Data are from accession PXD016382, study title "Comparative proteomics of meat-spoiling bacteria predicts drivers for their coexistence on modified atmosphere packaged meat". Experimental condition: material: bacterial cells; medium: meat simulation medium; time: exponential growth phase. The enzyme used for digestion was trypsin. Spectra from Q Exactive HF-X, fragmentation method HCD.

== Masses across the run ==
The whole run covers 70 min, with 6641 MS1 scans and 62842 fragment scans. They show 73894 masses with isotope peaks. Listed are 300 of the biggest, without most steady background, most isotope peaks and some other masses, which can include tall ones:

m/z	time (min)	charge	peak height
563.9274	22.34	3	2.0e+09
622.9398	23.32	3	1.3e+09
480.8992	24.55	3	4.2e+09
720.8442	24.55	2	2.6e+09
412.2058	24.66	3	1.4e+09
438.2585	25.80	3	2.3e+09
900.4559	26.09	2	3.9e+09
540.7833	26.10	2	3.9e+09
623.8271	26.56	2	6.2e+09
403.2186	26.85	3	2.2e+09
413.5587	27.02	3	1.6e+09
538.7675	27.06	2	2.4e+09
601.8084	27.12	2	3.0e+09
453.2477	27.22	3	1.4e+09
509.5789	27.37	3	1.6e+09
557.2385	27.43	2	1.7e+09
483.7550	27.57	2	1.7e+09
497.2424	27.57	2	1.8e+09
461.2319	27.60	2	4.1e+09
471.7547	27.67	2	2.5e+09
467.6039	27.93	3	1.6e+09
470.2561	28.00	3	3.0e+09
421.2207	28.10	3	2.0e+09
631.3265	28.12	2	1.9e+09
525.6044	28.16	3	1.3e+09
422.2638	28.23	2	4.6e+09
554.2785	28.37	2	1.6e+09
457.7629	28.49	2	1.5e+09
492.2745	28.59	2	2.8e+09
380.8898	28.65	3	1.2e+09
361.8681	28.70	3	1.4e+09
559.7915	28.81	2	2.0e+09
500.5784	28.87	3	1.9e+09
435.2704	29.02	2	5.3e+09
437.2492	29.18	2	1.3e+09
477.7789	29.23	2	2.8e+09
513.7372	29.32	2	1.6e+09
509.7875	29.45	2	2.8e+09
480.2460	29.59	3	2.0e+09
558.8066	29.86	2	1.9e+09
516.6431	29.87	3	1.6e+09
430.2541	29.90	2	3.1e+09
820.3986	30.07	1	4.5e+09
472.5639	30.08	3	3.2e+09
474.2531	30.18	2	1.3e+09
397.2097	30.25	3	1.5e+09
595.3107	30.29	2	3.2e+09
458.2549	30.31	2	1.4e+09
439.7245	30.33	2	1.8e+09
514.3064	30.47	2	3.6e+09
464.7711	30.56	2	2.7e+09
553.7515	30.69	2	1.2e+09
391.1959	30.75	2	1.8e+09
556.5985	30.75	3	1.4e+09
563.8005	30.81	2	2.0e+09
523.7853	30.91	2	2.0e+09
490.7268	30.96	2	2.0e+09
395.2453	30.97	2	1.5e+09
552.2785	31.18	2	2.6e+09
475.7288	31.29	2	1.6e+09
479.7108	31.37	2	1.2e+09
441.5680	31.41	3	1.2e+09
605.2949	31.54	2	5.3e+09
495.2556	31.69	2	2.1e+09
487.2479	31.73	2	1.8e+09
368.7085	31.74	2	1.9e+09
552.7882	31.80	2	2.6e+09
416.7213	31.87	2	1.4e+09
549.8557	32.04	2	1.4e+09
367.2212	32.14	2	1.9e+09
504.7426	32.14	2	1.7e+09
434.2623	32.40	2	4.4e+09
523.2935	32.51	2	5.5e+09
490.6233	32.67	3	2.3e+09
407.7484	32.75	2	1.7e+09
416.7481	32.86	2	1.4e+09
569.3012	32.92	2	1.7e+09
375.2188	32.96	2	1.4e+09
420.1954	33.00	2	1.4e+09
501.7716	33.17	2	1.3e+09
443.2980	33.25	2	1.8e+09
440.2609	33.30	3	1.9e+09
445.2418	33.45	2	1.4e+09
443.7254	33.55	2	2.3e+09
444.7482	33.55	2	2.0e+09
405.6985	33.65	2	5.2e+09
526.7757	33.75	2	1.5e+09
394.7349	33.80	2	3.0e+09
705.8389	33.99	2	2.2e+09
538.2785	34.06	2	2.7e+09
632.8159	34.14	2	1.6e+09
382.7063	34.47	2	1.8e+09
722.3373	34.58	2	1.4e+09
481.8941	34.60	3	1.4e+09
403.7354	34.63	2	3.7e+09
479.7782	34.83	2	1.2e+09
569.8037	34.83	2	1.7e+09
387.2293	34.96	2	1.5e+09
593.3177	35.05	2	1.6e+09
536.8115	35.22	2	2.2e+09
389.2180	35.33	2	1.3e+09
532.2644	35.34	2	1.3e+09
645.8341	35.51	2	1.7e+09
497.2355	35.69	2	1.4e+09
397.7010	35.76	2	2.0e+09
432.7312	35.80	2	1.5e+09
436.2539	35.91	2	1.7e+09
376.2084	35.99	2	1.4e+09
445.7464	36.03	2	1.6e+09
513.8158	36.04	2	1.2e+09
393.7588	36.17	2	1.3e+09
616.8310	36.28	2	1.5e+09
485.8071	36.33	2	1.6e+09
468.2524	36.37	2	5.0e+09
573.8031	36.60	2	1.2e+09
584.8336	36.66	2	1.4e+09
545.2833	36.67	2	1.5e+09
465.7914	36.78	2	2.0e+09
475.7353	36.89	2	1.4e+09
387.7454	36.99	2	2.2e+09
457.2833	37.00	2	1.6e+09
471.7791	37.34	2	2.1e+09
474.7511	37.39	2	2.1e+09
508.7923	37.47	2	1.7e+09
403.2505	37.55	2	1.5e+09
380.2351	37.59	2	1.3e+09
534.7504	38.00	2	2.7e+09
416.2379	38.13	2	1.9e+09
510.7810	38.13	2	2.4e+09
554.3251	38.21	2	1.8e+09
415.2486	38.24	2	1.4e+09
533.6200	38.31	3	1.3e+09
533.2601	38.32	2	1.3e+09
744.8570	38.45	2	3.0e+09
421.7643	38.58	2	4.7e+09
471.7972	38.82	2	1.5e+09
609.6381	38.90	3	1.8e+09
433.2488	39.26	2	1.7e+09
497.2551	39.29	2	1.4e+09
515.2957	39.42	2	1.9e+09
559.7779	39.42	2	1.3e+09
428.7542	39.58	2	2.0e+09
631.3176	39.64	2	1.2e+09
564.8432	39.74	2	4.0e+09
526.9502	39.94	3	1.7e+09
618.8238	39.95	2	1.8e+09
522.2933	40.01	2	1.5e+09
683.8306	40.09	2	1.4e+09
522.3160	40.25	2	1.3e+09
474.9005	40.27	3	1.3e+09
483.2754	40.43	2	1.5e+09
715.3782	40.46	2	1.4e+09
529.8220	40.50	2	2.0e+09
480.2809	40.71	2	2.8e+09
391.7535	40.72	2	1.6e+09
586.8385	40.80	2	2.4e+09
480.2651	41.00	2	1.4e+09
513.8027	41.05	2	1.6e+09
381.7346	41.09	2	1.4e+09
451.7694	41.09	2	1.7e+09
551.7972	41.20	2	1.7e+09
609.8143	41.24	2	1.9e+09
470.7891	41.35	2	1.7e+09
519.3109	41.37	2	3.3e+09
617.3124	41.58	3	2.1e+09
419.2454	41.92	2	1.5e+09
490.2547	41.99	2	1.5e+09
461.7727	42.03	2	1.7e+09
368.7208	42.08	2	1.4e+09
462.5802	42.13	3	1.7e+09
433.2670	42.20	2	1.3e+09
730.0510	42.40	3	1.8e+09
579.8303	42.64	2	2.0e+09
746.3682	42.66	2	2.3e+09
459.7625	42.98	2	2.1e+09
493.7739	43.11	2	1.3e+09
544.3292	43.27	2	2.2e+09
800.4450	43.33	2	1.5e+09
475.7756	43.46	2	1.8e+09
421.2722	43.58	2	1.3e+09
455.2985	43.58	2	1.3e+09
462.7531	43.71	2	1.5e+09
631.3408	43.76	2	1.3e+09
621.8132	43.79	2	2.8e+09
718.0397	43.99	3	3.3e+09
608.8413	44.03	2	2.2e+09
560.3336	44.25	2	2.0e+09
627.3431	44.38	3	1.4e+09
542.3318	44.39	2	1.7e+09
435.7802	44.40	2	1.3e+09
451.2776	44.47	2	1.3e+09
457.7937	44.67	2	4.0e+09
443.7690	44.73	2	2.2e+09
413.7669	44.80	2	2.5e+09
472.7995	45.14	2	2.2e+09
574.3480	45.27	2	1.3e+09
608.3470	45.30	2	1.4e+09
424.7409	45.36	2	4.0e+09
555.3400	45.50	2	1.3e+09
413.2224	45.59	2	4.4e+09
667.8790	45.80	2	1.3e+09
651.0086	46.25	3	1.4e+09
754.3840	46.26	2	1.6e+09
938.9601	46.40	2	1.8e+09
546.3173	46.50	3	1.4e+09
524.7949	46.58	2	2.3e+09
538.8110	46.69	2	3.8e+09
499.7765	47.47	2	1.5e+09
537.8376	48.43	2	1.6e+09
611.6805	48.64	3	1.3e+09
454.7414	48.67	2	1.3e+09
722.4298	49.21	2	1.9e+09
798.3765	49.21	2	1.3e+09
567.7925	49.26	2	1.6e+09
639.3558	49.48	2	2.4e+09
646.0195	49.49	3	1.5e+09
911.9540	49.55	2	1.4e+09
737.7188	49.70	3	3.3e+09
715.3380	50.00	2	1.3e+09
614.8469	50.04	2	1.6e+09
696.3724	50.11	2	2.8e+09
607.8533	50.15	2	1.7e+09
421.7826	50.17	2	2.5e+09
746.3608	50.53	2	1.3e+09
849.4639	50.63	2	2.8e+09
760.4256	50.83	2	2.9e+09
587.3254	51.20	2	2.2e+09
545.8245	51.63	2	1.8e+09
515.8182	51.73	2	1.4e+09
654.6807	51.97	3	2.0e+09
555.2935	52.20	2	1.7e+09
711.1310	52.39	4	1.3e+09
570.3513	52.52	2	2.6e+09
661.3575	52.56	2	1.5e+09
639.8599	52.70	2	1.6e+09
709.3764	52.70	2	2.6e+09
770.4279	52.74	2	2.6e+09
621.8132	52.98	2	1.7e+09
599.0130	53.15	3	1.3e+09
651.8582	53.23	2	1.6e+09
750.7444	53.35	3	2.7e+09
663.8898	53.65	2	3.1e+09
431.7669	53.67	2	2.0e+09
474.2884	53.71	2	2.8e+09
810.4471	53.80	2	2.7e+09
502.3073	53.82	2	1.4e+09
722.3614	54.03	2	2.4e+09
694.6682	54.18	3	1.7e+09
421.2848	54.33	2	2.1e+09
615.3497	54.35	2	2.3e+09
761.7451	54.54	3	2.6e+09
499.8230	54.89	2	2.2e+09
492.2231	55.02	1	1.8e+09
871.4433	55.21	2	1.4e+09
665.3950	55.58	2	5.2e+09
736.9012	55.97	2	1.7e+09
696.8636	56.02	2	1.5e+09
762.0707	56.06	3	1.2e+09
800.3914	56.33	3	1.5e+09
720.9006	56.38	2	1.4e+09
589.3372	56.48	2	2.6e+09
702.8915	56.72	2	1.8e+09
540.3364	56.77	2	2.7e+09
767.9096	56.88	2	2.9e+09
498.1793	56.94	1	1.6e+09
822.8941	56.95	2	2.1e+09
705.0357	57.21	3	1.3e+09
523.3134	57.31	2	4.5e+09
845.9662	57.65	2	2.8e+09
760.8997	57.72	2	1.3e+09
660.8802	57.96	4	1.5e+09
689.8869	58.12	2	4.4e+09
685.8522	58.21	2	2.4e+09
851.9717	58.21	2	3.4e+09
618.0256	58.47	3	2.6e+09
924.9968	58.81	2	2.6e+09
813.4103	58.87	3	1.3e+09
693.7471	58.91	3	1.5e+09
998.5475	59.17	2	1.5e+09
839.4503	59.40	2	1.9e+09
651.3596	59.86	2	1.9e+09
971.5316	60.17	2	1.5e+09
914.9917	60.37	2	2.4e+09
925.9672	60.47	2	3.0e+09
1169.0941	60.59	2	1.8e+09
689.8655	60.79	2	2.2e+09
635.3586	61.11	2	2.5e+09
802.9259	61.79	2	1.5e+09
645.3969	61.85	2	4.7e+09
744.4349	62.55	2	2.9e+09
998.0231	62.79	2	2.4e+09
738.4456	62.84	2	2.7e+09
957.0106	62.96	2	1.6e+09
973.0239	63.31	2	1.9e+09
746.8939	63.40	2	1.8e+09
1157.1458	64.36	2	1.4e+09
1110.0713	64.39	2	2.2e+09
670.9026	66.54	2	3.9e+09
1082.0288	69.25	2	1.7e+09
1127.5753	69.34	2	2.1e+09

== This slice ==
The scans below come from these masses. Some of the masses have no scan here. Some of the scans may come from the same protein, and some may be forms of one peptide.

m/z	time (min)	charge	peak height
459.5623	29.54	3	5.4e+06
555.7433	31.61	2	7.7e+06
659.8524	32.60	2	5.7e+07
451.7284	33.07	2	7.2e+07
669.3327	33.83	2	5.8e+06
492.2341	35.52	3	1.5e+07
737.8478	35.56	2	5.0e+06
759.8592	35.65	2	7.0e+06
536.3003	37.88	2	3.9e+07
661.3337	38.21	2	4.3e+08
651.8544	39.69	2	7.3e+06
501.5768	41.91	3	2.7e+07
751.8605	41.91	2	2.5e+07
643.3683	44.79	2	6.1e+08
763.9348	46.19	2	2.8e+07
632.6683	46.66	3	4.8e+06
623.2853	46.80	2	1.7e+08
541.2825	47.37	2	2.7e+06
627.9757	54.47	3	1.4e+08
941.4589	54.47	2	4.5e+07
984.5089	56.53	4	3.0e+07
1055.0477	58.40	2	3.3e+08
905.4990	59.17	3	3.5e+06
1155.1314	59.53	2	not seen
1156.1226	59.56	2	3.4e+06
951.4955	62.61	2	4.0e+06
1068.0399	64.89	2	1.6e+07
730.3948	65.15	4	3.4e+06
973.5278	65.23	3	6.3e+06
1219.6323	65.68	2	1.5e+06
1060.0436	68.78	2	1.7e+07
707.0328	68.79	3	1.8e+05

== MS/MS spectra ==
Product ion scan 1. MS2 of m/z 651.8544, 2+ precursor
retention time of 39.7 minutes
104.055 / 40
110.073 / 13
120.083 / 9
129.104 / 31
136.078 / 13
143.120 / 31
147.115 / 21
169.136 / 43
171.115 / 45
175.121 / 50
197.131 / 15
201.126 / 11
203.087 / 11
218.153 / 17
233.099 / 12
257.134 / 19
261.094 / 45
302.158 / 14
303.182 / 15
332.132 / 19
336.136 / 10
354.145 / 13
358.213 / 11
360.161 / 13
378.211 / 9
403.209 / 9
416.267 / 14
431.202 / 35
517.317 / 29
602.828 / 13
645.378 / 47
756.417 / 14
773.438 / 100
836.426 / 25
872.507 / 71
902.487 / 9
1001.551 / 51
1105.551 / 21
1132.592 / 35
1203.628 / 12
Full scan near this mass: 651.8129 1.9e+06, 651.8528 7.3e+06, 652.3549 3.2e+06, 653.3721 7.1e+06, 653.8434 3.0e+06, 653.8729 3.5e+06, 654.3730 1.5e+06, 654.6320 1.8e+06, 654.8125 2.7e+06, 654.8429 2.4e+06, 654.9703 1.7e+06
Interpreted peaks: 104.055 imm(M), 143.120 a(2), 171.115 b(2), 175.121 y(1), 203.087 int(AM), 233.099 int(ME-CO), 261.094 int(ME), 302.158 b(3), 303.182 y(2), 332.132 int(AME), 403.209 a(4), 416.267 y(3), 431.202 b(4), 517.317 y(4), 645.378 y(5), 756.417 y(6)-NH3, 773.438 y(6), 872.507 y(7), 1001.551 y(8), 1132.592 y(9), 1203.628 y(10)
Leading candidate: VAMEVQQTLQR 99%

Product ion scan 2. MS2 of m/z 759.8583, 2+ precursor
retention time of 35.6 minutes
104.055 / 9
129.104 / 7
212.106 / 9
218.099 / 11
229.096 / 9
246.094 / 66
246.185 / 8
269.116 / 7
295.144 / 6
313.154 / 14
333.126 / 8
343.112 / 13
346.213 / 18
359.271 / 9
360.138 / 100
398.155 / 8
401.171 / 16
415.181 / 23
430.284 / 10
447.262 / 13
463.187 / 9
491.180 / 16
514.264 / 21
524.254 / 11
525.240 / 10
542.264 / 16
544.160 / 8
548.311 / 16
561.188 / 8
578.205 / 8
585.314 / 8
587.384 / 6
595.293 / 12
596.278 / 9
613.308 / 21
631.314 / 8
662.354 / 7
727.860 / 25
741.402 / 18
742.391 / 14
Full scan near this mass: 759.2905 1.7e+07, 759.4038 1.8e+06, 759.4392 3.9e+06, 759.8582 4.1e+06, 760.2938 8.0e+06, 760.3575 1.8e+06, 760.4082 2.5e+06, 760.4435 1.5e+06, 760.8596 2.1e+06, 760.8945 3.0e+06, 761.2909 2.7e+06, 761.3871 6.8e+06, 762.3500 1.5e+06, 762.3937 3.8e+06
Interpreted peaks: 104.055 imm(M)
Leading candidate: TREGNDLYFEM(ox)K 60%; alternatively something unlisted 40%

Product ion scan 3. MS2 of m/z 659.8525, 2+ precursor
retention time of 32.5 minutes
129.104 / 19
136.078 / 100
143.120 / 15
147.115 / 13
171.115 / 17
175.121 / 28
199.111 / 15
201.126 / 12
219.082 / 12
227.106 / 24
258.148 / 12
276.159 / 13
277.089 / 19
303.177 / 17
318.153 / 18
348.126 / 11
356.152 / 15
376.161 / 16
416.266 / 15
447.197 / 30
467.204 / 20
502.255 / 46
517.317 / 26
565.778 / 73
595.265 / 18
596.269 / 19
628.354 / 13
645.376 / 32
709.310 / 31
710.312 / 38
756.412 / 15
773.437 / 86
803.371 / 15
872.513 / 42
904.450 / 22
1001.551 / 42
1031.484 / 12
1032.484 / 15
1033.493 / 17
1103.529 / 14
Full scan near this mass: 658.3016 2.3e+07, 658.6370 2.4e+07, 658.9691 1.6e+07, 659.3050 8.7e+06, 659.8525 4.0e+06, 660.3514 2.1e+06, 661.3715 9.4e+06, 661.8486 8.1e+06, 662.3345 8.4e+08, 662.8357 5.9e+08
Relative to scan 1, this peptide measures about 16.00 Da heavier. The peaks in common include scan 1's b(2), y(1), y(3), y(4), y(5), y(6), y(7) and y(8). Shifted by that mass: scan 1's b(3) to 318.153, b(4) to 447.197.
Interpreted peaks: 143.120 a(2), 171.115 b(2), 175.121 y(1), 219.082 int(AM(ox)), 277.089 int(M(ox)E), 318.153 b(3), 348.126 int(AM(ox)E), 376.161 int(M(ox)EV), 416.266 y(3), 447.197 b(4), 517.317 y(4), 628.354 y(5)-NH3, 645.376 y(5), 756.412 y(6)-NH3, 773.437 y(6), 872.513 y(7), 1001.551 y(8)
Leading candidate: VAM(ox)EVQQTLQR 99%

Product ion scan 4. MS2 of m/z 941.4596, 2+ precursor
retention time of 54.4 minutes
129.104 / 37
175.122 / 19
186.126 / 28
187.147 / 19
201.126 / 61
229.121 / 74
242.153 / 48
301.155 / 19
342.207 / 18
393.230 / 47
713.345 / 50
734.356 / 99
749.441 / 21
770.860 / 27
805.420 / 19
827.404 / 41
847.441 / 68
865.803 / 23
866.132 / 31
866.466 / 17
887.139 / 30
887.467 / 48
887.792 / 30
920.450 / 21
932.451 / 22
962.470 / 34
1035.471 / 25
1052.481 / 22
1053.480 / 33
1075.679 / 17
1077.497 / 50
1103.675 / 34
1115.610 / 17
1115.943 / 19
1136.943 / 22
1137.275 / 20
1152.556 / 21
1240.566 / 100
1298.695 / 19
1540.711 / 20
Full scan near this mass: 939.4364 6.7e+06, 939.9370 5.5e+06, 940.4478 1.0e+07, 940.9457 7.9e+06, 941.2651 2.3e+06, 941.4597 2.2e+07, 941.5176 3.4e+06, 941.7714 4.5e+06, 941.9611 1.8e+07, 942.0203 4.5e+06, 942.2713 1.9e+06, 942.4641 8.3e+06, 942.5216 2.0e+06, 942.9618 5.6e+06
Interpreted peaks: 175.122 y(1), 186.126 int(GK), 201.126 a(2), 229.121 b(2), 301.155 int(DGK), 342.207 b(3), 393.230 y(3), 713.345 y(12) 2+, 734.356 y(6), 770.860 y(13) 2+, 805.420 b(7), 827.404 y(14) 2+, 847.441 y(7), 920.450 b(8), 932.451 precursor-H2O 2+, 962.470 y(8), 1035.471 b(9), 1077.497 y(9), 1240.566 y(10), 1540.711 y(13)
Leading candidate: DILDGKYDDLPEDAFR 99%

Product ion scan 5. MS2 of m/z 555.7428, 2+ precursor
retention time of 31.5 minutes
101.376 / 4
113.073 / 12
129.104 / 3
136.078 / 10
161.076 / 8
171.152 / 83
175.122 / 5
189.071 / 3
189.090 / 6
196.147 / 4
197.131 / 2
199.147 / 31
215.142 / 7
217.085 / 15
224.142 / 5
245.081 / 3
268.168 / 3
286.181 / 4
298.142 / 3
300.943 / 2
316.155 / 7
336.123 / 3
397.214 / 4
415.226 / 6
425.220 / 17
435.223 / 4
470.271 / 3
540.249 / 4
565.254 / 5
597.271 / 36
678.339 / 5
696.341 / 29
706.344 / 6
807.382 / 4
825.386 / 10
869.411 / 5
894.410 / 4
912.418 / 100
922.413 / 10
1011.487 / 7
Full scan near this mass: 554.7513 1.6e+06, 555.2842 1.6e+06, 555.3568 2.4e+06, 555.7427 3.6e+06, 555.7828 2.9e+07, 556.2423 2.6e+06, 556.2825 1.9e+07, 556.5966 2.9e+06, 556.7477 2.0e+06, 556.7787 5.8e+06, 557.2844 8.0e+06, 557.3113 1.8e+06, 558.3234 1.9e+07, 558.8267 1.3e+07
Interpreted peaks: 129.104 y(1)-H2O, 161.076 a(2), 189.071 b(2), 565.254 y(5), 678.339 y(6), 807.382 y(7), 922.413 y(8)
Leading candidate: GMDELSDSEK 85%; alternatively something unlisted 15%

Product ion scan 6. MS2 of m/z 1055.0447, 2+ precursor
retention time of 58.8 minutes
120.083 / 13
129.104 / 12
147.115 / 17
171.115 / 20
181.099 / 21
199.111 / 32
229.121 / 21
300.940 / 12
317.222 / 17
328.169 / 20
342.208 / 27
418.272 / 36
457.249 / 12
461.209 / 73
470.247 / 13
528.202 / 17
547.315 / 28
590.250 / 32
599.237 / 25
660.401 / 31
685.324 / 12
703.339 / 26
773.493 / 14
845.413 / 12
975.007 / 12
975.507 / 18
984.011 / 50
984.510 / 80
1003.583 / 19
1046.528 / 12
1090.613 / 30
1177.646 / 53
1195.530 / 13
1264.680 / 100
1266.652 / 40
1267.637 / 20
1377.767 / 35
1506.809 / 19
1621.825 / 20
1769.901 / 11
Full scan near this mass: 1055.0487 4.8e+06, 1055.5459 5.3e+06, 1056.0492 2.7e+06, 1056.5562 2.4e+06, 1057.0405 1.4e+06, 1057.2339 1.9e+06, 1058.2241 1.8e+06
Interpreted peaks: 120.083 imm(F), 129.104 y(1)-H2O, 147.115 y(1), 171.115 int(GI), 181.099 int(PT-H2O), 199.111 int(PT), 317.222 y(3), 418.272 y(4), 461.209 int(PTFD), 470.247 b(5)-H2O, 547.315 y(5), 590.250 int(PTFDE), 660.401 y(6), 703.339 int(PTFDEL), 773.493 y(7), 845.413 b(8), 975.007 y(18)-H2O 2+, 975.507 y(18)-H2O 2+ isotope, 984.011 y(18) 2+, 984.510 y(18) 2+ isotope, 1003.583 y(9), 1046.528 precursor-NH3 2+, 1090.613 y(10), 1177.646 y(11), 1264.680 y(12), 1377.767 y(13), 1506.809 y(14), 1621.825 y(15)
Leading candidate: AAPTFDELSSSTEILETGIK 99%

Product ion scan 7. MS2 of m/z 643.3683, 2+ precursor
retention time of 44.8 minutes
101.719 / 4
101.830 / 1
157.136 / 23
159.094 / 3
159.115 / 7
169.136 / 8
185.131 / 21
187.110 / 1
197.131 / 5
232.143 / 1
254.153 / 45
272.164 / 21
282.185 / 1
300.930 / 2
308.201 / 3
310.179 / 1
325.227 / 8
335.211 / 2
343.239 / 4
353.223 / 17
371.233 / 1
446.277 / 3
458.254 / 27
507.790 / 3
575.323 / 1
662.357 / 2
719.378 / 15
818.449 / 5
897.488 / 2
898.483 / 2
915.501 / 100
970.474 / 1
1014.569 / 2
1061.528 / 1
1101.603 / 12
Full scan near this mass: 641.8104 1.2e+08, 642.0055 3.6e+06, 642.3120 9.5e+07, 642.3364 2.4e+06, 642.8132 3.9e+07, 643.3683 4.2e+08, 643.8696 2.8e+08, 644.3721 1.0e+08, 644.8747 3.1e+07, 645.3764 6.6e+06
Interpreted peaks: 157.136 a(2), 159.115 int(SV-CO), 169.136 int(VP-CO), 185.131 b(2), 187.110 int(SV), 197.131 int(VP), 232.143 y(2), 254.153 b(3)-H2O, 272.164 b(3), 343.239 a(4), 353.223 b(4)-H2O, 371.233 b(4), 446.277 y(4), 458.254 y(9) 2+, 507.790 y(10) 2+, 575.323 y(5), 662.357 y(6), 719.378 y(7), 818.449 y(8), 897.488 y(9)-H2O, 915.501 y(9), 1014.569 y(10), 1101.603 y(11)
Leading candidate: AISVPVGSETLGR 99%

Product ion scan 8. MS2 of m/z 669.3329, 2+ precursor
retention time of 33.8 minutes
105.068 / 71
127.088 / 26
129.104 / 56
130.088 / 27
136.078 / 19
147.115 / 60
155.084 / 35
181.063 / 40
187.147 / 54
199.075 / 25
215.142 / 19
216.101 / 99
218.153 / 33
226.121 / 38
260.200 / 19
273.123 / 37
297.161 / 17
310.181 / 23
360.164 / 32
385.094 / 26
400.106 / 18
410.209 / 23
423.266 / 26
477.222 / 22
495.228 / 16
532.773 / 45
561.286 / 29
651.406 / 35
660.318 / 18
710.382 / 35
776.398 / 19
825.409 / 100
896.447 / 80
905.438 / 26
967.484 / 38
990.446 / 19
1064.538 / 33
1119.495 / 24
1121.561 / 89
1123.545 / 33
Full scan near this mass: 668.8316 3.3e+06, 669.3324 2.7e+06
Interpreted peaks: 187.147 a(2), 215.142 b(2), 660.318 precursor-H2O 2+, 776.398 y(7), 905.438 y(8)
Leading candidate: TIAM(ox)ESTDGLQR 90%

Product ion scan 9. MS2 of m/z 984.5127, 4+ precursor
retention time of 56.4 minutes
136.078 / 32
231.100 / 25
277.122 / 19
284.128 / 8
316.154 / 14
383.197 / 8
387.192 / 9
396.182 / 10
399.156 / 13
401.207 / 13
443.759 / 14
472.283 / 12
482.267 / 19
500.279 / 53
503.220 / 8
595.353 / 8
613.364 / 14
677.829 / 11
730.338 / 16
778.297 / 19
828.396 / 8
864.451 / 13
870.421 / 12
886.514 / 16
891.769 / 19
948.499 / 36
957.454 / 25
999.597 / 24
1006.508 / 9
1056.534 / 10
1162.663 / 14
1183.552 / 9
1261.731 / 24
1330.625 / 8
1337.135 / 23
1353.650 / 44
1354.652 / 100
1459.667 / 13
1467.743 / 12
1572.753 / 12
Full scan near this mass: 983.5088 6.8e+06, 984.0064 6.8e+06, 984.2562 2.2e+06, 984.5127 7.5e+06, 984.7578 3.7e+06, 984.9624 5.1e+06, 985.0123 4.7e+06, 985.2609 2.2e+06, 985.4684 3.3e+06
Interpreted peaks: 136.078 imm(Y), 284.128 int(PAD), 383.197 int(VPAD), 399.156 int(PADD), 401.207 int(LDAT), 443.759 b(9) 2+, 864.451 y(16) 2+, 886.514 b(9), 891.769 y(25) 3+, 948.499 y(18) 2+, 999.597 b(10), 1056.534 y(20) 2+, 1162.663 b(11), 1261.731 b(12), 1337.135 y(25) 2+
Leading candidate: KGSITSIQAIYVPADDYTDPAPATAFAHLDATTNLER as its M+1 isotope 60%; alternatively something unlisted 40%

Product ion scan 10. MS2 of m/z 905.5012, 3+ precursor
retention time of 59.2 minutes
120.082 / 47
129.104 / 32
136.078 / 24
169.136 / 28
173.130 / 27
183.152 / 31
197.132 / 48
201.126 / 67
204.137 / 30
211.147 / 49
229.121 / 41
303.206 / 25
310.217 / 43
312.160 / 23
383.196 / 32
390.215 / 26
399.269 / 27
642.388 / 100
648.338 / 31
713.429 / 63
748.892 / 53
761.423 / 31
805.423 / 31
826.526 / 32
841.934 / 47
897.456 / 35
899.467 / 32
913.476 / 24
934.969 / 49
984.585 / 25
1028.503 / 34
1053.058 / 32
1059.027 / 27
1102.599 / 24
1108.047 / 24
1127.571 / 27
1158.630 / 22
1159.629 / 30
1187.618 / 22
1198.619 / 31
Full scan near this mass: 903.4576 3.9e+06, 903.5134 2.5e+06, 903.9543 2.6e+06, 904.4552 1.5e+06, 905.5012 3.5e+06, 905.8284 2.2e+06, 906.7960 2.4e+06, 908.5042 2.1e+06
Interpreted peaks: 129.104 y(1)-H2O, 136.078 imm(Y), 197.132 b(2)-H2O, 204.137 y(2), 303.206 y(3), 312.160 int(VDP), 383.196 int(PAVD), 399.269 y(4)-NH3, 642.388 y(6), 713.429 y(7), 805.423 b(7), 826.526 y(8), 984.585 y(10), 1187.618 b(11)
Leading candidate: LTEQGIYPAVDPLASSSSALAPEIVGK as its M+1 isotope 90%

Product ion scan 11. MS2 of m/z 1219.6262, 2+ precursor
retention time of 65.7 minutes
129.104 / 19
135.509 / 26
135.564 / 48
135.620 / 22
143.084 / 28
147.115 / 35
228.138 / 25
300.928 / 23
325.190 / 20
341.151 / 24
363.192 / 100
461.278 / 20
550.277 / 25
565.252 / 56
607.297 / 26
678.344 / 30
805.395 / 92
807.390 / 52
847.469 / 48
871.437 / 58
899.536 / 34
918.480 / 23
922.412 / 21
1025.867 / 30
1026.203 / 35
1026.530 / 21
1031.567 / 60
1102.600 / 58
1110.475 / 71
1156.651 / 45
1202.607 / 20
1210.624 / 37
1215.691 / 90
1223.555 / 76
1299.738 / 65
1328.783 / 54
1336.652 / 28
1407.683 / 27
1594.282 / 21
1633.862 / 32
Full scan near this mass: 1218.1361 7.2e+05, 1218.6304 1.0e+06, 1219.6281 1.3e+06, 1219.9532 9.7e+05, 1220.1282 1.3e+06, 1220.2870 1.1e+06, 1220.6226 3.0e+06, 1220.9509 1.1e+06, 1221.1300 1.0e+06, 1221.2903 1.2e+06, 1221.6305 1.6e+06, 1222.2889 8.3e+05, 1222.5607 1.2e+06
Compared with scan 5, this peptide measures about 1327.77 Da heavier. The peaks in common include scan 5's y(5), y(6), y(7) and y(8).
Interpreted peaks: 129.104 y(1)-H2O, 147.115 y(1), 363.192 y(3), 565.252 y(5), 678.344 y(6), 805.395 b(6), 807.390 y(7), 918.480 b(7), 922.412 y(8), 1031.567 b(8), 1102.600 b(9), 1110.475 y(10), 1210.624 precursor-H2O 2+, 1215.691 b(10), 1223.555 y(11), 1328.783 b(11), 1336.652 y(12), 1407.683 y(13), 1633.862 y(15)
Leading candidate: YRELQDIIAILGMDELSDSEK 99%

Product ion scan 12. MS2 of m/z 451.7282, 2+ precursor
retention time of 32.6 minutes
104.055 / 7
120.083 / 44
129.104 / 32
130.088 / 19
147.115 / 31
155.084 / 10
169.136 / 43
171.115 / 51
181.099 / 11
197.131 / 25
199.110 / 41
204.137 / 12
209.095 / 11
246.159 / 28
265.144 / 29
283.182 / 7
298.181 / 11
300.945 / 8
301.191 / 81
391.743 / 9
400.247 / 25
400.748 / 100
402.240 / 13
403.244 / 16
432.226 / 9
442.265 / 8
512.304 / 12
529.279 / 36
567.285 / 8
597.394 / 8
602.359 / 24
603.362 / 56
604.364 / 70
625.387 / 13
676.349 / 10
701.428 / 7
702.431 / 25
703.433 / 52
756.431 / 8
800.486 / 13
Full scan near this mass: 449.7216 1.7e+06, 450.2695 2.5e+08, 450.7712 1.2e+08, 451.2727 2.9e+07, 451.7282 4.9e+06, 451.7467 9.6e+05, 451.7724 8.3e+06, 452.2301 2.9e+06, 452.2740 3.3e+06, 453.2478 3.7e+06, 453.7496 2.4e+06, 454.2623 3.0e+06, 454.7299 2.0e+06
Interpreted peaks: 120.083 imm(F), 199.110 a(2), 209.095 b(2)-H2O, 246.159 y(2), 265.144 y(5) 2+, 432.226 y(4), 529.279 y(5), 676.349 y(6)
Leading candidate: EPFPADAR 98%
Apparently also in the isolation window: TPVSITPGK/2 at m/z 450.27, with 147.115 y(1), 204.137 y(2), 298.181 b(3), 301.191 y(3), 402.240 y(4), 602.359 y(6), 701.428 y(7)

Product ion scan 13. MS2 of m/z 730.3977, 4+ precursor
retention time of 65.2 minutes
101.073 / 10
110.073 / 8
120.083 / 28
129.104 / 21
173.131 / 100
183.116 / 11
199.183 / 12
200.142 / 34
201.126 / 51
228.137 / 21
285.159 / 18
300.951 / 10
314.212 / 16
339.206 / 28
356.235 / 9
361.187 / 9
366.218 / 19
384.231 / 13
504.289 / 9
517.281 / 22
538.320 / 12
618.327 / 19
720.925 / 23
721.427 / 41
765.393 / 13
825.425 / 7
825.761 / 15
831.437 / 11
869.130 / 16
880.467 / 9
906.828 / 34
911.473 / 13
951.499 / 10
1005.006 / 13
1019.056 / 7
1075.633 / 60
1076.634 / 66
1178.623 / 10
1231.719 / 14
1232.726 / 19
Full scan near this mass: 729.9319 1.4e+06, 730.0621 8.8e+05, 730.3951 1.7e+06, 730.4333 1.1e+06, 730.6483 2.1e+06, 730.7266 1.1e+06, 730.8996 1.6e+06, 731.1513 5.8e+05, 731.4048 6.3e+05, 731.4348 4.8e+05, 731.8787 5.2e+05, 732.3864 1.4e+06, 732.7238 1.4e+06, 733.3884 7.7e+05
Interpreted peaks: 101.073 imm(Q), 110.073 imm(H), 120.083 imm(F), 173.131 a(2), 183.116 b(2)-H2O, 200.142 int(NI-CO), 201.126 b(2), 228.137 int(NI), 314.212 b(3), 361.187 y(3), 517.281 y(5), 538.320 b(5)-NH3, 618.327 y(6), 765.393 y(7), 831.437 y(23) 3+, 869.130 y(24) 3+, 906.828 y(25) 3+, 951.499 y(9), 1005.006 y(19) 2+, 1019.056 b(19)-H2O 2+, 1178.623 y(12)
Leading candidate: TVLIQELIHNIAEEHGGISVFTGVGER 90%

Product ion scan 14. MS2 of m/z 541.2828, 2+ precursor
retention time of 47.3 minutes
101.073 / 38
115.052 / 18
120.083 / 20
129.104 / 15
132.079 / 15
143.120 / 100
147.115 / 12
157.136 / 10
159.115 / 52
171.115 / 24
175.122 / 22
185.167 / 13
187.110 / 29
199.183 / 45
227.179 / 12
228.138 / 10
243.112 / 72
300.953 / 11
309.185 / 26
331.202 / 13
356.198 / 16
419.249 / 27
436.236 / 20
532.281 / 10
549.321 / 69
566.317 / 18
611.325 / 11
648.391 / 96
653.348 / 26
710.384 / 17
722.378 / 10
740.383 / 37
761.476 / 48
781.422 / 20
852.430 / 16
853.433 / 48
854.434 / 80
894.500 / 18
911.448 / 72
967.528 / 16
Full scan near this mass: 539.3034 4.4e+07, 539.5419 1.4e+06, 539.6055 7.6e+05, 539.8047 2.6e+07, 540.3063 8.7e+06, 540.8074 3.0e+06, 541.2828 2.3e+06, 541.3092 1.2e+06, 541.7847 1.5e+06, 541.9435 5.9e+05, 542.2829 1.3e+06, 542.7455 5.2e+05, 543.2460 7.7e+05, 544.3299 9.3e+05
Interpreted peaks: 120.083 imm(F), 143.120 a(2), 171.115 b(2), 175.122 y(1), 228.138 b(3), 419.249 y(3), 532.281 precursor-H2O 2+, 566.317 y(4), 653.348 y(5), 722.378 y(6)-H2O, 740.383 y(6), 854.434 y(7), 911.448 y(8)
Leading candidate: GIGNSSFPFR 99%

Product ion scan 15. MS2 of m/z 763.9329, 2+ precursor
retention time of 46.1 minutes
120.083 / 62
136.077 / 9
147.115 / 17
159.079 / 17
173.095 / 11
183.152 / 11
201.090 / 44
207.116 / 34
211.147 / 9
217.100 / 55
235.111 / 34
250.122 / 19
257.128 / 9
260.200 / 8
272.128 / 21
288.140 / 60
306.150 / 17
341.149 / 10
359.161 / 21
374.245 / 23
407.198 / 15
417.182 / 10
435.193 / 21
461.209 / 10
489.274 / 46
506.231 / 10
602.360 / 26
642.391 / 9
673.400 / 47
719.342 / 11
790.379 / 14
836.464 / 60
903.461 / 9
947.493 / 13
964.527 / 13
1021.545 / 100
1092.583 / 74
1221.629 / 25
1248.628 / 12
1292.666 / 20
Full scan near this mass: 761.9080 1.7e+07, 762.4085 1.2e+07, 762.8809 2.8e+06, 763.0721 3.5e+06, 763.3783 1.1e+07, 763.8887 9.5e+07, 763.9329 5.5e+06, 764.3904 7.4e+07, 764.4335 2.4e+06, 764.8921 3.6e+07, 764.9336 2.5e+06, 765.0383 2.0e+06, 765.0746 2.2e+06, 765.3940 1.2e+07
Interpreted peaks: no assignments
Leading candidate: none found

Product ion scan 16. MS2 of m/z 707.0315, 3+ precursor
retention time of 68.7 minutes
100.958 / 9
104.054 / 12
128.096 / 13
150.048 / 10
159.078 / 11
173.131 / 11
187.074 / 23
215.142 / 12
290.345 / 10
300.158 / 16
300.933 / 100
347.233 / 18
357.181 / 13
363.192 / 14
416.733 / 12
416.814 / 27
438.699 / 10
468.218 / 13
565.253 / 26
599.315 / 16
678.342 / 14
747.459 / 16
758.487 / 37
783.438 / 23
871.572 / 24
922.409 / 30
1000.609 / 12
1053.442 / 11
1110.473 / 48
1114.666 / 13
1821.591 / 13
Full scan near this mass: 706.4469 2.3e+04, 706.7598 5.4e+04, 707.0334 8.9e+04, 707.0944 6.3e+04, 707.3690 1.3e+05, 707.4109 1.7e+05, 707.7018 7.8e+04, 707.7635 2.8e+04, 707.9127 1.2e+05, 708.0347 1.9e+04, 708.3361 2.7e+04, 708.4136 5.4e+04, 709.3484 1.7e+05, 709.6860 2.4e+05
Relative to scan 11, this peptide measures about 319.17 Da lighter. Recurring here: scan 11's y(3), y(5), y(6), y(8) and y(10). Moved by the same mass: that scan's b(7) to 599.315 (b(5) here), b(9) to 783.438 (b(7) here).
Interpreted peaks: 104.054 imm(M), 215.142 a(2), 357.181 int(LQD), 363.192 y(3), 468.218 b(4)-H2O, 565.253 y(5), 599.315 b(5), 678.342 y(6), 783.438 b(7), 922.409 y(8), 1053.442 y(9), 1110.473 y(10)
Leading candidate: ELQDIIAILGMDELSDSEK 90%

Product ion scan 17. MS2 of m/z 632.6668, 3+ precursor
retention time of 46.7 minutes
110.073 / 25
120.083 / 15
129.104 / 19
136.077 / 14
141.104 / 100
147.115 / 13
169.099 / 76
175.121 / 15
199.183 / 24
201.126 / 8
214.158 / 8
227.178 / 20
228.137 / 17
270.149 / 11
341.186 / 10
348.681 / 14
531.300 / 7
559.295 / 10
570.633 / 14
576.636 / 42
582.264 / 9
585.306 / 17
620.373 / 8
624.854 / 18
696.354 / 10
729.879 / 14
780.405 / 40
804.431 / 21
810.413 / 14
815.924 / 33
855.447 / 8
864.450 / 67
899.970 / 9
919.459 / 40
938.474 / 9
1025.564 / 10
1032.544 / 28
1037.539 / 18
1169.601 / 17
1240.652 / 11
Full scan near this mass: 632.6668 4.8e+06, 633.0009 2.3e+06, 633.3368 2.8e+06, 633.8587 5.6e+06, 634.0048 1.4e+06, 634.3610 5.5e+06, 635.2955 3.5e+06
Interpreted peaks: 110.073 imm(H), 120.083 imm(F), 141.104 a(2), 169.099 b(2), 175.121 y(1), 228.137 int(NL), 270.149 int(PAT), 341.186 int(APAT), 531.300 y(4), 559.295 int(PATAFA), 576.636 y(16) 3+, 585.306 y(10) 2+, 729.879 y(13) 2+, 780.405 y(14) 2+, 804.431 y(7), 815.924 y(15) 2+, 855.447 y(16)-H2O 2+, 864.450 b(9), 899.970 y(17) 2+, 919.459 y(8), 1032.544 y(9), 1169.601 y(10), 1240.652 y(11)
Leading candidate: PAPATAFAHLDATTNLER 99%

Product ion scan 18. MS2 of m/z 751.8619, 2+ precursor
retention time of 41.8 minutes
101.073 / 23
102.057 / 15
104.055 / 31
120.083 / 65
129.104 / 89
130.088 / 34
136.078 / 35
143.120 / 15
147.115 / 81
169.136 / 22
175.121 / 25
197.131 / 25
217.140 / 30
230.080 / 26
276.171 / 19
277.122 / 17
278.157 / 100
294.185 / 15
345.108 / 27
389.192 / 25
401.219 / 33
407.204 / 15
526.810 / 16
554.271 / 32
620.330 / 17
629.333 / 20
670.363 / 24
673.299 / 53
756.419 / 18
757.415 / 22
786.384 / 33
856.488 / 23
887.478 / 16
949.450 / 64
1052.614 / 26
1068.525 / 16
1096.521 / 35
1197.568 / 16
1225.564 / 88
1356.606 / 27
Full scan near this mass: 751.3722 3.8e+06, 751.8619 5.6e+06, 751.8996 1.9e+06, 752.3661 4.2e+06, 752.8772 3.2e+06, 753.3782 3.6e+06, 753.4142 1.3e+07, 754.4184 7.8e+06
Interpreted peaks: 102.057 imm(E), 104.055 imm(M), 120.083 imm(F), 129.104 y(1)-H2O, 130.088 y(1)-NH3, 136.078 imm(Y), 147.115 y(1), 230.080 int(ND), 277.122 int(FE), 278.157 y(2), 389.192 y(3)-H2O, 407.204 y(3), 554.271 y(4), 673.299 b(6), 786.384 b(7), 949.450 b(8), 1068.525 a(9), 1096.521 b(9), 1197.568 a(10), 1225.564 b(10), 1356.606 b(11)
Leading candidate: TREGNDLYFEMK 99%

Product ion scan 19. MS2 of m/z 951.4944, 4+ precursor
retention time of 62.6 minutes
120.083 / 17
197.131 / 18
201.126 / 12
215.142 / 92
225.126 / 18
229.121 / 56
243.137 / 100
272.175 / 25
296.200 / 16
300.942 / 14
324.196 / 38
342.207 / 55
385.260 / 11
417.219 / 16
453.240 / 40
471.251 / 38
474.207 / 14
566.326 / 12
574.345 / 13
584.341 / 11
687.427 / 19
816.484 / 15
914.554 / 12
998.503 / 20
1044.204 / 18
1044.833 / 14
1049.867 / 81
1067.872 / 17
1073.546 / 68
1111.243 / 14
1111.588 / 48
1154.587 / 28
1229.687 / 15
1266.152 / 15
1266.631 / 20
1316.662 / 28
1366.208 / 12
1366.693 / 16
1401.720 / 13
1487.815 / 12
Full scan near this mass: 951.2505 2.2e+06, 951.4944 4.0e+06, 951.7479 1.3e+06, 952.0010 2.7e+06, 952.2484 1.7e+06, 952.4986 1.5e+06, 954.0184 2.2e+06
Interpreted peaks: 120.083 imm(F), 201.126 int(VT), 215.142 a(2), 225.126 b(2)-H2O, 229.121 int(VE), 243.137 b(2), 324.196 b(3)-H2O, 342.207 b(3), 417.219 int(APTF), 453.240 b(4)-H2O, 471.251 b(4), 566.326 b(5)-H2O, 584.341 b(5), 687.427 y(7), 914.554 y(9), 998.503 y(18) 2+, 1154.587 y(32) 3+, 1229.687 y(11), 1266.631 y(23) 2+, 1366.693 y(25) 2+
Leading candidate: ELVEIAPTFAVTGNHDLN(deam)SGHLQEWENILTAAGVR 45%; alternatively ELVEIAPTFAVTGNHDLNSGHLQEWENILTAAGVR as its M+1 isotope 20%; alternatively ELVEIAPTFAVTGNHDLNSGHLQ(deam)EWENILTAAGVR 15%; alternatively ELVEIAPTFAVTGN(deam)HDLNSGHLQEWENILTAAGVR 10%

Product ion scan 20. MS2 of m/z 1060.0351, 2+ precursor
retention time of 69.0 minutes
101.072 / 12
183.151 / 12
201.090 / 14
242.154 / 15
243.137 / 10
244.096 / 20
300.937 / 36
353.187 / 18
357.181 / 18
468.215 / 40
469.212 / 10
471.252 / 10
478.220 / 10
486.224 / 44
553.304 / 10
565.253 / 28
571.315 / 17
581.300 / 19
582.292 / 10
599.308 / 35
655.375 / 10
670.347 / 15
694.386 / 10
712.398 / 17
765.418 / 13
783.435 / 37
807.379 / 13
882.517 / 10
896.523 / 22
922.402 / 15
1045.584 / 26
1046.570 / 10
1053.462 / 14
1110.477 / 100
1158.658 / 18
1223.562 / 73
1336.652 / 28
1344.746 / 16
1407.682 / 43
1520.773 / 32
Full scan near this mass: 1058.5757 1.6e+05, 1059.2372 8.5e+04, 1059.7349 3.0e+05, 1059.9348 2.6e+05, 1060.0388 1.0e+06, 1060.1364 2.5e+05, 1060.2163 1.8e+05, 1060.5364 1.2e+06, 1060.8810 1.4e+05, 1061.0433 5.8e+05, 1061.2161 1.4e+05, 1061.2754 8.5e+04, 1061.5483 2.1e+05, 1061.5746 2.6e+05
Same neutral mass as scan 16, in a different charge state and at about the same time. The peaks in common include scan 16's b(5), b(7), y(5), y(8), y(9) and y(10).
Interpreted peaks: 101.072 imm(Q), 242.154 int(LQ), 243.137 b(2), 244.096 int(QD), 353.187 b(3)-H2O, 357.181 int(LQD), 468.215 b(4)-H2O, 478.220 y(4), 486.224 b(4), 565.253 y(5), 571.315 a(5), 581.300 b(5)-H2O, 582.292 b(5)-NH3, 599.308 b(5), 694.386 b(6)-H2O, 712.398 b(6), 765.418 b(7)-H2O, 783.435 b(7), 807.379 y(7), 896.523 b(8), 922.402 y(8), 1053.462 y(9), 1110.477 y(10), 1223.562 y(11), 1336.652 y(12), 1407.682 y(13), 1520.773 y(14)
Leading candidate: ELQDIIAILGMDELSDSEK 90%

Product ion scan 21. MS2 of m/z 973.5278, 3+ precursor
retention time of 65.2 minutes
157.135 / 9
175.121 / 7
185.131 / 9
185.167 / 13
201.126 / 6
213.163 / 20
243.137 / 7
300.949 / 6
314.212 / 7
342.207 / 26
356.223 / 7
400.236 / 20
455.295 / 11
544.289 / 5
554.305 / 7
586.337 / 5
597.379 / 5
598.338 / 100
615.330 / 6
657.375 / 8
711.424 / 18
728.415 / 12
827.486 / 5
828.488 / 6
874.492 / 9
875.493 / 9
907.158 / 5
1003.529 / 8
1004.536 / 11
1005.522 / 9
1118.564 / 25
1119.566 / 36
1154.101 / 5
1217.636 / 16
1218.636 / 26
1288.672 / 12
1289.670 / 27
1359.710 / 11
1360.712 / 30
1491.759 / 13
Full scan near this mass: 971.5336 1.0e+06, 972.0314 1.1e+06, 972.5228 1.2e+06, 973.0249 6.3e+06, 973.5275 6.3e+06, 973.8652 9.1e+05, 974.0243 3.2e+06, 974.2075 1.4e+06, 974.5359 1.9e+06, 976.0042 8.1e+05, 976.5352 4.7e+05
Interpreted peaks: 175.121 y(1), 201.126 b(2), 314.212 b(3), 1359.710 y(25) 2+
Leading candidate: TVLIQELIHNIAEEHGGISVFTGVGER 60%; alternatively something unlisted 40%

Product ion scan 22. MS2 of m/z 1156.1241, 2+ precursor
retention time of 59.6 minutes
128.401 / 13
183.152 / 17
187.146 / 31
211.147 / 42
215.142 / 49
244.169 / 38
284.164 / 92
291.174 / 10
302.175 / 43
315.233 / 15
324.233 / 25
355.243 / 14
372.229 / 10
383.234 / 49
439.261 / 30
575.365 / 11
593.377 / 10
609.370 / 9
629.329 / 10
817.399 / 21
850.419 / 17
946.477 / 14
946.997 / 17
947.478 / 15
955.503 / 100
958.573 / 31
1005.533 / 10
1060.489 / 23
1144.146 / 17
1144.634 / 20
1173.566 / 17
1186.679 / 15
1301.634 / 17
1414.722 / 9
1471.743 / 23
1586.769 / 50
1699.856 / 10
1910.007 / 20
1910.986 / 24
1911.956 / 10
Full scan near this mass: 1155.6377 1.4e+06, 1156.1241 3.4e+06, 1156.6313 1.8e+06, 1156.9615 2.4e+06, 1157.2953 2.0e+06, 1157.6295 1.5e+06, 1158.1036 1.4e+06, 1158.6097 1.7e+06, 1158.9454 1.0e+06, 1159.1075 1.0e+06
Interpreted peaks: 183.152 int(PL-CO), 187.146 a(2), 211.147 int(PL), 215.142 b(2), 244.169 y(2), 284.164 b(3)-H2O, 302.175 b(3), 324.233 int(PLL), 372.229 y(3), 383.234 b(4)-H2O, 439.261 int(PLLN(deam)), 593.377 b(6)-H2O, 609.370 int(PLLN(deam)GI), 629.329 y(5), 817.399 y(7), 955.503 y(17) 2+, 1060.489 y(9), 1173.566 y(10), 1301.634 y(11), 1414.722 y(12), 1471.743 y(13), 1586.769 y(14), 1699.856 y(15), 1910.007 y(17)
Leading candidate: TLSVPLLN(deam)GIQLNEGMQEQPK as its M+1 isotope 90%

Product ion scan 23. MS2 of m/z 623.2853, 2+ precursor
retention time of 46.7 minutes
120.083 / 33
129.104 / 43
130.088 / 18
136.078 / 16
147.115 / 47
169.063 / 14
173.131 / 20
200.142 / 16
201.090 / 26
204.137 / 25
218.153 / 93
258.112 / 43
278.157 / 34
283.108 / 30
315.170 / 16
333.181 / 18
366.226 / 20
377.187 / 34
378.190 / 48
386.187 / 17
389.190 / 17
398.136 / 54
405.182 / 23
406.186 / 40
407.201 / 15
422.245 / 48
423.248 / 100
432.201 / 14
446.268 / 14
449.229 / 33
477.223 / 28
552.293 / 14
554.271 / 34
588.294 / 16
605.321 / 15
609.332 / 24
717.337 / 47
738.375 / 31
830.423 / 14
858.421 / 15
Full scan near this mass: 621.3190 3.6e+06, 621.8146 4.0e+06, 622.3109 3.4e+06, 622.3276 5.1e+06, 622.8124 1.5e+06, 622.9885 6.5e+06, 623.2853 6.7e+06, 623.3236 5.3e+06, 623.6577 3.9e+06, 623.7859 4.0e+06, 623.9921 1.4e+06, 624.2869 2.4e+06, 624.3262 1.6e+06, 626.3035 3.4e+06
Compared with scan 18, the neutral mass is about 257.15 Da lighter. The peaks in common include that scan's y(1), y(2), y(3) and y(4).
Interpreted peaks: 120.083 imm(F), 129.104 y(1)-H2O, 130.088 y(1)-NH3, 136.078 imm(Y), 147.115 y(1), 169.063 b(2)-H2O, 278.157 y(2), 283.108 b(3)-H2O, 389.190 y(3)-H2O, 398.136 b(4)-H2O, 407.201 y(3), 554.271 y(4), 717.337 y(5), 830.423 y(6)
Leading candidate: EGNDLYFEMK 99%
Apparently also in the isolation window: FTHISTGGGASLEYLEGK/3 at m/z 622.99, with 204.137 y(2), 333.181 y(3), 386.187 b(3), 446.268 y(4), 609.332 y(5), 738.375 y(6), 858.421 b(9)

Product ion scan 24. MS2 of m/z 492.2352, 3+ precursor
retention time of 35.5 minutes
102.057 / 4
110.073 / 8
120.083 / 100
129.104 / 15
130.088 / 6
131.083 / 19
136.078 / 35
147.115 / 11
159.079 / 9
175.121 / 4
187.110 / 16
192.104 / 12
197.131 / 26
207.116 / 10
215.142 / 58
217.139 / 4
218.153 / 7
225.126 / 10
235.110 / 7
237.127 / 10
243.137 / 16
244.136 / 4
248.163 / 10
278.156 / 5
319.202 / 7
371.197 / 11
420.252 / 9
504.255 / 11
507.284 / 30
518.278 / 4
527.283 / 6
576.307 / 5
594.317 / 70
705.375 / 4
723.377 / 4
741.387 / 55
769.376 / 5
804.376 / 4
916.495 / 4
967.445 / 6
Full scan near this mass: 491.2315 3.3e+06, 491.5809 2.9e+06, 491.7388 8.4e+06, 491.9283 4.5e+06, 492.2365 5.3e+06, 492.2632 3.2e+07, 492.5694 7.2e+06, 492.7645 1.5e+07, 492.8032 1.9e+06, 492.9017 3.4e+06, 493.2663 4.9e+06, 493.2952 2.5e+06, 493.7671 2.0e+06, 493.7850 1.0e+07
Interpreted peaks: 102.057 imm(E), 110.073 imm(H), 129.104 y(1)-H2O, 130.088 y(1)-NH3, 136.078 imm(Y), 147.115 y(1), 237.127 a(2), 278.156 y(2), 504.255 y(4), 804.376 y(6), 967.445 y(7)
Leading candidate: YTSGVYYHPEMK 90%
Apparently also in the isolation window: ELFSSTTAK/2 at m/z 492.26, with 218.153 y(2), 243.137 b(2), 319.202 y(3), 420.252 y(4), 507.284 y(5), 594.317 y(6), 741.387 y(7)

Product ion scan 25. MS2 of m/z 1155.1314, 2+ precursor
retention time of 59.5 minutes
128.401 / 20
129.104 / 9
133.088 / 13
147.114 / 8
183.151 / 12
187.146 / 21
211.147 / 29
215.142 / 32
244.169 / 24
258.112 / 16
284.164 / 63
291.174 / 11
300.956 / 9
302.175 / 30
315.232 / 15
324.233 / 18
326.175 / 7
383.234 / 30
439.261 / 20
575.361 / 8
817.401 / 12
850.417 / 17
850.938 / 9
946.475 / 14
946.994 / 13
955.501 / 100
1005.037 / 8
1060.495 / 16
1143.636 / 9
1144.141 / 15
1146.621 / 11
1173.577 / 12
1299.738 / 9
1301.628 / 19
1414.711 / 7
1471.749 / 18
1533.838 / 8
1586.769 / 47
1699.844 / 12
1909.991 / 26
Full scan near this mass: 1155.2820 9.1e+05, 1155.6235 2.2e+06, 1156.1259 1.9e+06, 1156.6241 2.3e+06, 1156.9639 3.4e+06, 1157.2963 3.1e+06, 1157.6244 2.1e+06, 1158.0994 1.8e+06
Interpreted peaks: 129.104 y(1)-H2O, 147.114 y(1), 187.146 a(2), 215.142 b(2), 244.169 y(2), 284.164 b(3)-H2O, 302.175 b(3), 324.233 int(PLL), 383.234 b(4)-H2O, 817.401 y(7), 946.475 y(17)-NH3 2+, 1060.495 y(9), 1146.621 precursor-NH3 2+, 1173.577 y(10), 1301.628 y(11), 1414.711 y(12), 1471.749 y(13)
Leading candidate: TLSVPLLNGIQLNEGMQEQPK 90%

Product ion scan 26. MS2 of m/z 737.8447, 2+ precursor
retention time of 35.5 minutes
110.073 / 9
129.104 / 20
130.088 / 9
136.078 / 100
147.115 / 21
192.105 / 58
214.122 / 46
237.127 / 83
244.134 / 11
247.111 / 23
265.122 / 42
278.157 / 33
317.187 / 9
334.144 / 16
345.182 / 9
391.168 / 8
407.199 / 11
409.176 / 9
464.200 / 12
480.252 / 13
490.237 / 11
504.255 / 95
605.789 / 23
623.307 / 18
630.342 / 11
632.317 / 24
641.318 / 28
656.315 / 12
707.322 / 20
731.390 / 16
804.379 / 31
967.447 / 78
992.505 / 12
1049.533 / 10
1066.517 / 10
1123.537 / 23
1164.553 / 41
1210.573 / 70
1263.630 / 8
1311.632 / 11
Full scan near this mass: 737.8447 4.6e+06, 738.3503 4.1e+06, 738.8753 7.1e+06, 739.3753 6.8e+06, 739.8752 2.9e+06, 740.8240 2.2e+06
Same neutral mass as scan 24, in a different charge state and at about the same time. The peaks in common include that scan's y(1), y(2), y(4), y(6) and y(7).
Interpreted peaks: 110.073 imm(H), 129.104 y(1)-H2O, 130.088 y(1)-NH3, 136.078 imm(Y), 147.115 y(1), 237.127 a(2), 244.134 int(SGV), 247.111 b(2)-H2O, 265.122 b(2), 278.157 y(2), 334.144 b(3)-H2O, 345.182 int(TSGV), 391.168 b(4)-H2O, 407.199 y(3), 409.176 b(4), 464.200 int(YYH), 490.237 b(5)-H2O, 504.255 y(4), 605.789 y(10) 2+, 623.307 y(5)-H2O, 641.318 y(5), 656.315 y(11) 2+, 804.379 y(6), 967.447 y(7), 1066.517 y(8), 1123.537 y(9), 1210.573 y(10), 1311.632 y(11)
Leading candidate: YTSGVYYHPEMK 99%

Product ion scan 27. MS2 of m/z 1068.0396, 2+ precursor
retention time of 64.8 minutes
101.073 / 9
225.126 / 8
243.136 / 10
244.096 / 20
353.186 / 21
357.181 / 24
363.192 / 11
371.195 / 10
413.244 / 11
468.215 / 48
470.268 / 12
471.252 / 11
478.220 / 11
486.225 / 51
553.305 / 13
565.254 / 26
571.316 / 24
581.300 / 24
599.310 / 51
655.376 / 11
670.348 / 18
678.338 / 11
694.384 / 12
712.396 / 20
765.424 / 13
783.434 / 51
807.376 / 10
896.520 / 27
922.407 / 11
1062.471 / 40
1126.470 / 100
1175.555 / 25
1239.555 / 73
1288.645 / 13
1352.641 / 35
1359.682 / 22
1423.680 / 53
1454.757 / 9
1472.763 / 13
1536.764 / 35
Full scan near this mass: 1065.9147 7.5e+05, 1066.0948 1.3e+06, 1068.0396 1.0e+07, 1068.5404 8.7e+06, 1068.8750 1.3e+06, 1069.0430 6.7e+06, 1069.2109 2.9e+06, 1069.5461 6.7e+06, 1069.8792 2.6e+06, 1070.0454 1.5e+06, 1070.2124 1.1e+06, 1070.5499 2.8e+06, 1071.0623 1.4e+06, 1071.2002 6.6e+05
Relative to scan 16, this peptide measures about 15.99 Da heavier. The peaks in common include scan 16's b(5), b(7), y(3), y(5), y(6) and y(8). Moved by the same mass: that scan's y(10) to 1126.470.
Interpreted peaks: 101.073 imm(Q), 225.126 b(2)-H2O, 243.136 b(2), 244.096 int(QD), 353.186 b(3)-H2O, 357.181 int(LQD), 363.192 y(3), 371.195 b(3), 413.244 int(DIIA), 468.215 b(4)-H2O, 470.268 int(LQDI), 478.220 y(4), 486.225 b(4), 565.254 y(5), 571.316 a(5), 581.300 b(5)-H2O, 599.310 b(5), 678.338 y(6), 694.384 b(6)-H2O, 712.396 b(6), 765.424 b(7)-H2O, 783.434 b(7), 807.376 y(7), 896.520 b(8), 922.407 y(8), 1062.471 y(10)-CH4SO, 1126.470 y(10), 1175.555 y(11)-CH4SO, 1239.555 y(11), 1288.645 y(12)-CH4SO, 1352.641 y(12), 1359.682 y(13)-CH4SO, 1423.680 y(13), 1472.763 y(14)-CH4SO, 1536.764 y(14)
Leading candidate: ELQDIIAILGM(ox)DELSDSEK 99%

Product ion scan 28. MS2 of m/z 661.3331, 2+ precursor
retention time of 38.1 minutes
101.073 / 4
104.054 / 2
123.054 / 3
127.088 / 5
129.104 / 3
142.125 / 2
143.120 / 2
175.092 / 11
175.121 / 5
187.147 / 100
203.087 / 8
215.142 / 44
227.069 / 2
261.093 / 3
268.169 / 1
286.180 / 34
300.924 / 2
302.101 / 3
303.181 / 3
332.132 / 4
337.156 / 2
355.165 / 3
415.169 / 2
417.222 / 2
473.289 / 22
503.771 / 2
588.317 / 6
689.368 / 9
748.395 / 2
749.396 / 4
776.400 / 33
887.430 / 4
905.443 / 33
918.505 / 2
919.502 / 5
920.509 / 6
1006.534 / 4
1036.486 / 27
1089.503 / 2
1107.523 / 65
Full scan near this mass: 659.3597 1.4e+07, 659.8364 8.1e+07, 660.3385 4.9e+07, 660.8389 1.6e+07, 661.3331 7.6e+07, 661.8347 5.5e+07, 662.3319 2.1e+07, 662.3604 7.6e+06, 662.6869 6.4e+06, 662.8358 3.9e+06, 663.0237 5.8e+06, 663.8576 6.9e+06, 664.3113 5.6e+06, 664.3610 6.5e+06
Compared with scan 8, the neutral mass is about 16.00 Da lighter. The peaks in common include scan 8's b(2), y(7) and y(8).
Interpreted peaks: 101.073 imm(Q), 104.054 imm(M), 175.092 int(AM-CO), 175.121 y(1), 187.147 a(2), 203.087 int(AM), 215.142 b(2), 261.093 int(ME), 268.169 b(3)-H2O, 286.180 b(3), 303.181 y(2), 332.132 int(AME), 417.222 b(4), 473.289 y(4), 588.317 y(5), 689.368 y(6), 776.400 y(7), 887.430 y(8)-H2O, 905.443 y(8), 1036.486 y(9), 1107.523 y(10)
Leading candidate: TIAMESTDGLQR 99%

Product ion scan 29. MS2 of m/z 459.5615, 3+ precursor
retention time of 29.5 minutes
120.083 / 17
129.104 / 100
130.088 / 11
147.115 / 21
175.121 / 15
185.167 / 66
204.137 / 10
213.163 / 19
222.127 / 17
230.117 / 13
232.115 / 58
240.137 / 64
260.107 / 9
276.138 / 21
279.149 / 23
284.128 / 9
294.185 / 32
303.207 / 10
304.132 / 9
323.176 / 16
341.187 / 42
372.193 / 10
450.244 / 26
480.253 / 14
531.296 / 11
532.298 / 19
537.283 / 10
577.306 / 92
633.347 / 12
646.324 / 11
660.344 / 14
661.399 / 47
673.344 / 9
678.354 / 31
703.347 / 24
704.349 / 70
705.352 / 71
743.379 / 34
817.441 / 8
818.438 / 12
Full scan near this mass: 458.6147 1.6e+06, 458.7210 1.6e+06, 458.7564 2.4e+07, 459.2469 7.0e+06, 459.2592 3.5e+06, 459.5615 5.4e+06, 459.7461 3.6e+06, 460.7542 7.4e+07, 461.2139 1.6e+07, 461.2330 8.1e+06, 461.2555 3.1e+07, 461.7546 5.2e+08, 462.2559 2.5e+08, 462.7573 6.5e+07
Interpreted peaks: no assignments
Leading candidate: unidentified

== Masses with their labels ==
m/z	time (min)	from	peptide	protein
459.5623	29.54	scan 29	unassigned	-
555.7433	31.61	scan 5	GMDELSDSEK	atpD
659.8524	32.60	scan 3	VAM(ox)EVQQTLQR	atpD
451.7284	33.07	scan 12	EPFPADAR	atpD
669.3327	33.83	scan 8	TIAM(ox)ESTDGLQR	atpD
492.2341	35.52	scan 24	YTSGVYYHPEMK	Metallophosphoesterase (A0AAW9JPU3)
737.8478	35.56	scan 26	YTSGVYYHPEMK	Metallophosphoesterase (A0AAW9JPU3)
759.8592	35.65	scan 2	TREGNDLYFEM(ox)K (uncertain)	atpD, if the peptide is right
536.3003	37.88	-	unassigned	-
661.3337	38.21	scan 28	TIAMESTDGLQR	atpD
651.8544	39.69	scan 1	VAMEVQQTLQR	atpD
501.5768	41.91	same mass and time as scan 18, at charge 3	TREGNDLYFEMK	atpD
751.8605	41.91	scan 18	TREGNDLYFEMK	atpD
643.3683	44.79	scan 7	AISVPVGSETLGR	atpD
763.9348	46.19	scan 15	unassigned	-
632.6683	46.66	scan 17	PAPATAFAHLDATTNLER	atpD
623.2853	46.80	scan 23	EGNDLYFEMK	atpD
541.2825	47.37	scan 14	GIGNSSFPFR	Metallophosphoesterase (A0AAW9JPU3)
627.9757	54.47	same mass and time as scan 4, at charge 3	DILDGKYDDLPEDAFR	atpD
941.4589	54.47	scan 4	DILDGKYDDLPEDAFR	atpD
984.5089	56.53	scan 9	KGSITSIQAIYVPADDYTDPAPATAFAHLDATTNLER as its M+1 isotope (uncertain)	atpD, if the peptide is right
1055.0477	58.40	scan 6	AAPTFDELSSSTEILETGIK	atpD
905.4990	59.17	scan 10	LTEQGIYPAVDPLASSSSALAPEIVGK as its M+1 isotope	atpD
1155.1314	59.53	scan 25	TLSVPLLNGIQLNEGMQEQPK	Metallophosphoesterase (A0AAW9JPU3)
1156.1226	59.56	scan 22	TLSVPLLN(deam)GIQLNEGMQEQPK as its M+1 isotope	Metallophosphoesterase (A0AAW9JPU3)
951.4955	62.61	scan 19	ELVEIAPTFAVTGNHDLN(deam)SGHLQEWENILTAAGVR (uncertain)	Metallophosphoesterase (A0AAW9JPU3)
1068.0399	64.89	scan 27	ELQDIIAILGM(ox)DELSDSEK	atpD
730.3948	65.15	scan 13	TVLIQELIHNIAEEHGGISVFTGVGER	atpD
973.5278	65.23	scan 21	TVLIQELIHNIAEEHGGISVFTGVGER (uncertain)	atpD, if the peptide is right
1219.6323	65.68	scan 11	YRELQDIIAILGMDELSDSEK	atpD
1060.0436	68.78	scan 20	ELQDIIAILGMDELSDSEK	atpD
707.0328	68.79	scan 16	ELQDIIAILGMDELSDSEK	atpD

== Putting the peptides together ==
- Scans 1, 3, 4, 5, 6, 7, 8, 10, 11, 12, 13, 16, 17, 18, 20, 23, 27 and 28: 14 peptides of ATP synthase subunit beta (atpD, A0AAW9JY46). These scans cover residues 65-76, 86-98, 111-118, 125-144, 169-207, 320-337, 339-365, 370-401 and 443-458 of its 475 residues. Scans 2, 9 and 21 may belong here too.
- Scans 14, 19, 22, 24, 25 and 26: 4 peptides of Metallophosphoesterase (RAK27_08345, A0AAW9JPU3). These scans cover residues 102-136, 165-185, 238-249 and 258-267 of its 280 residues.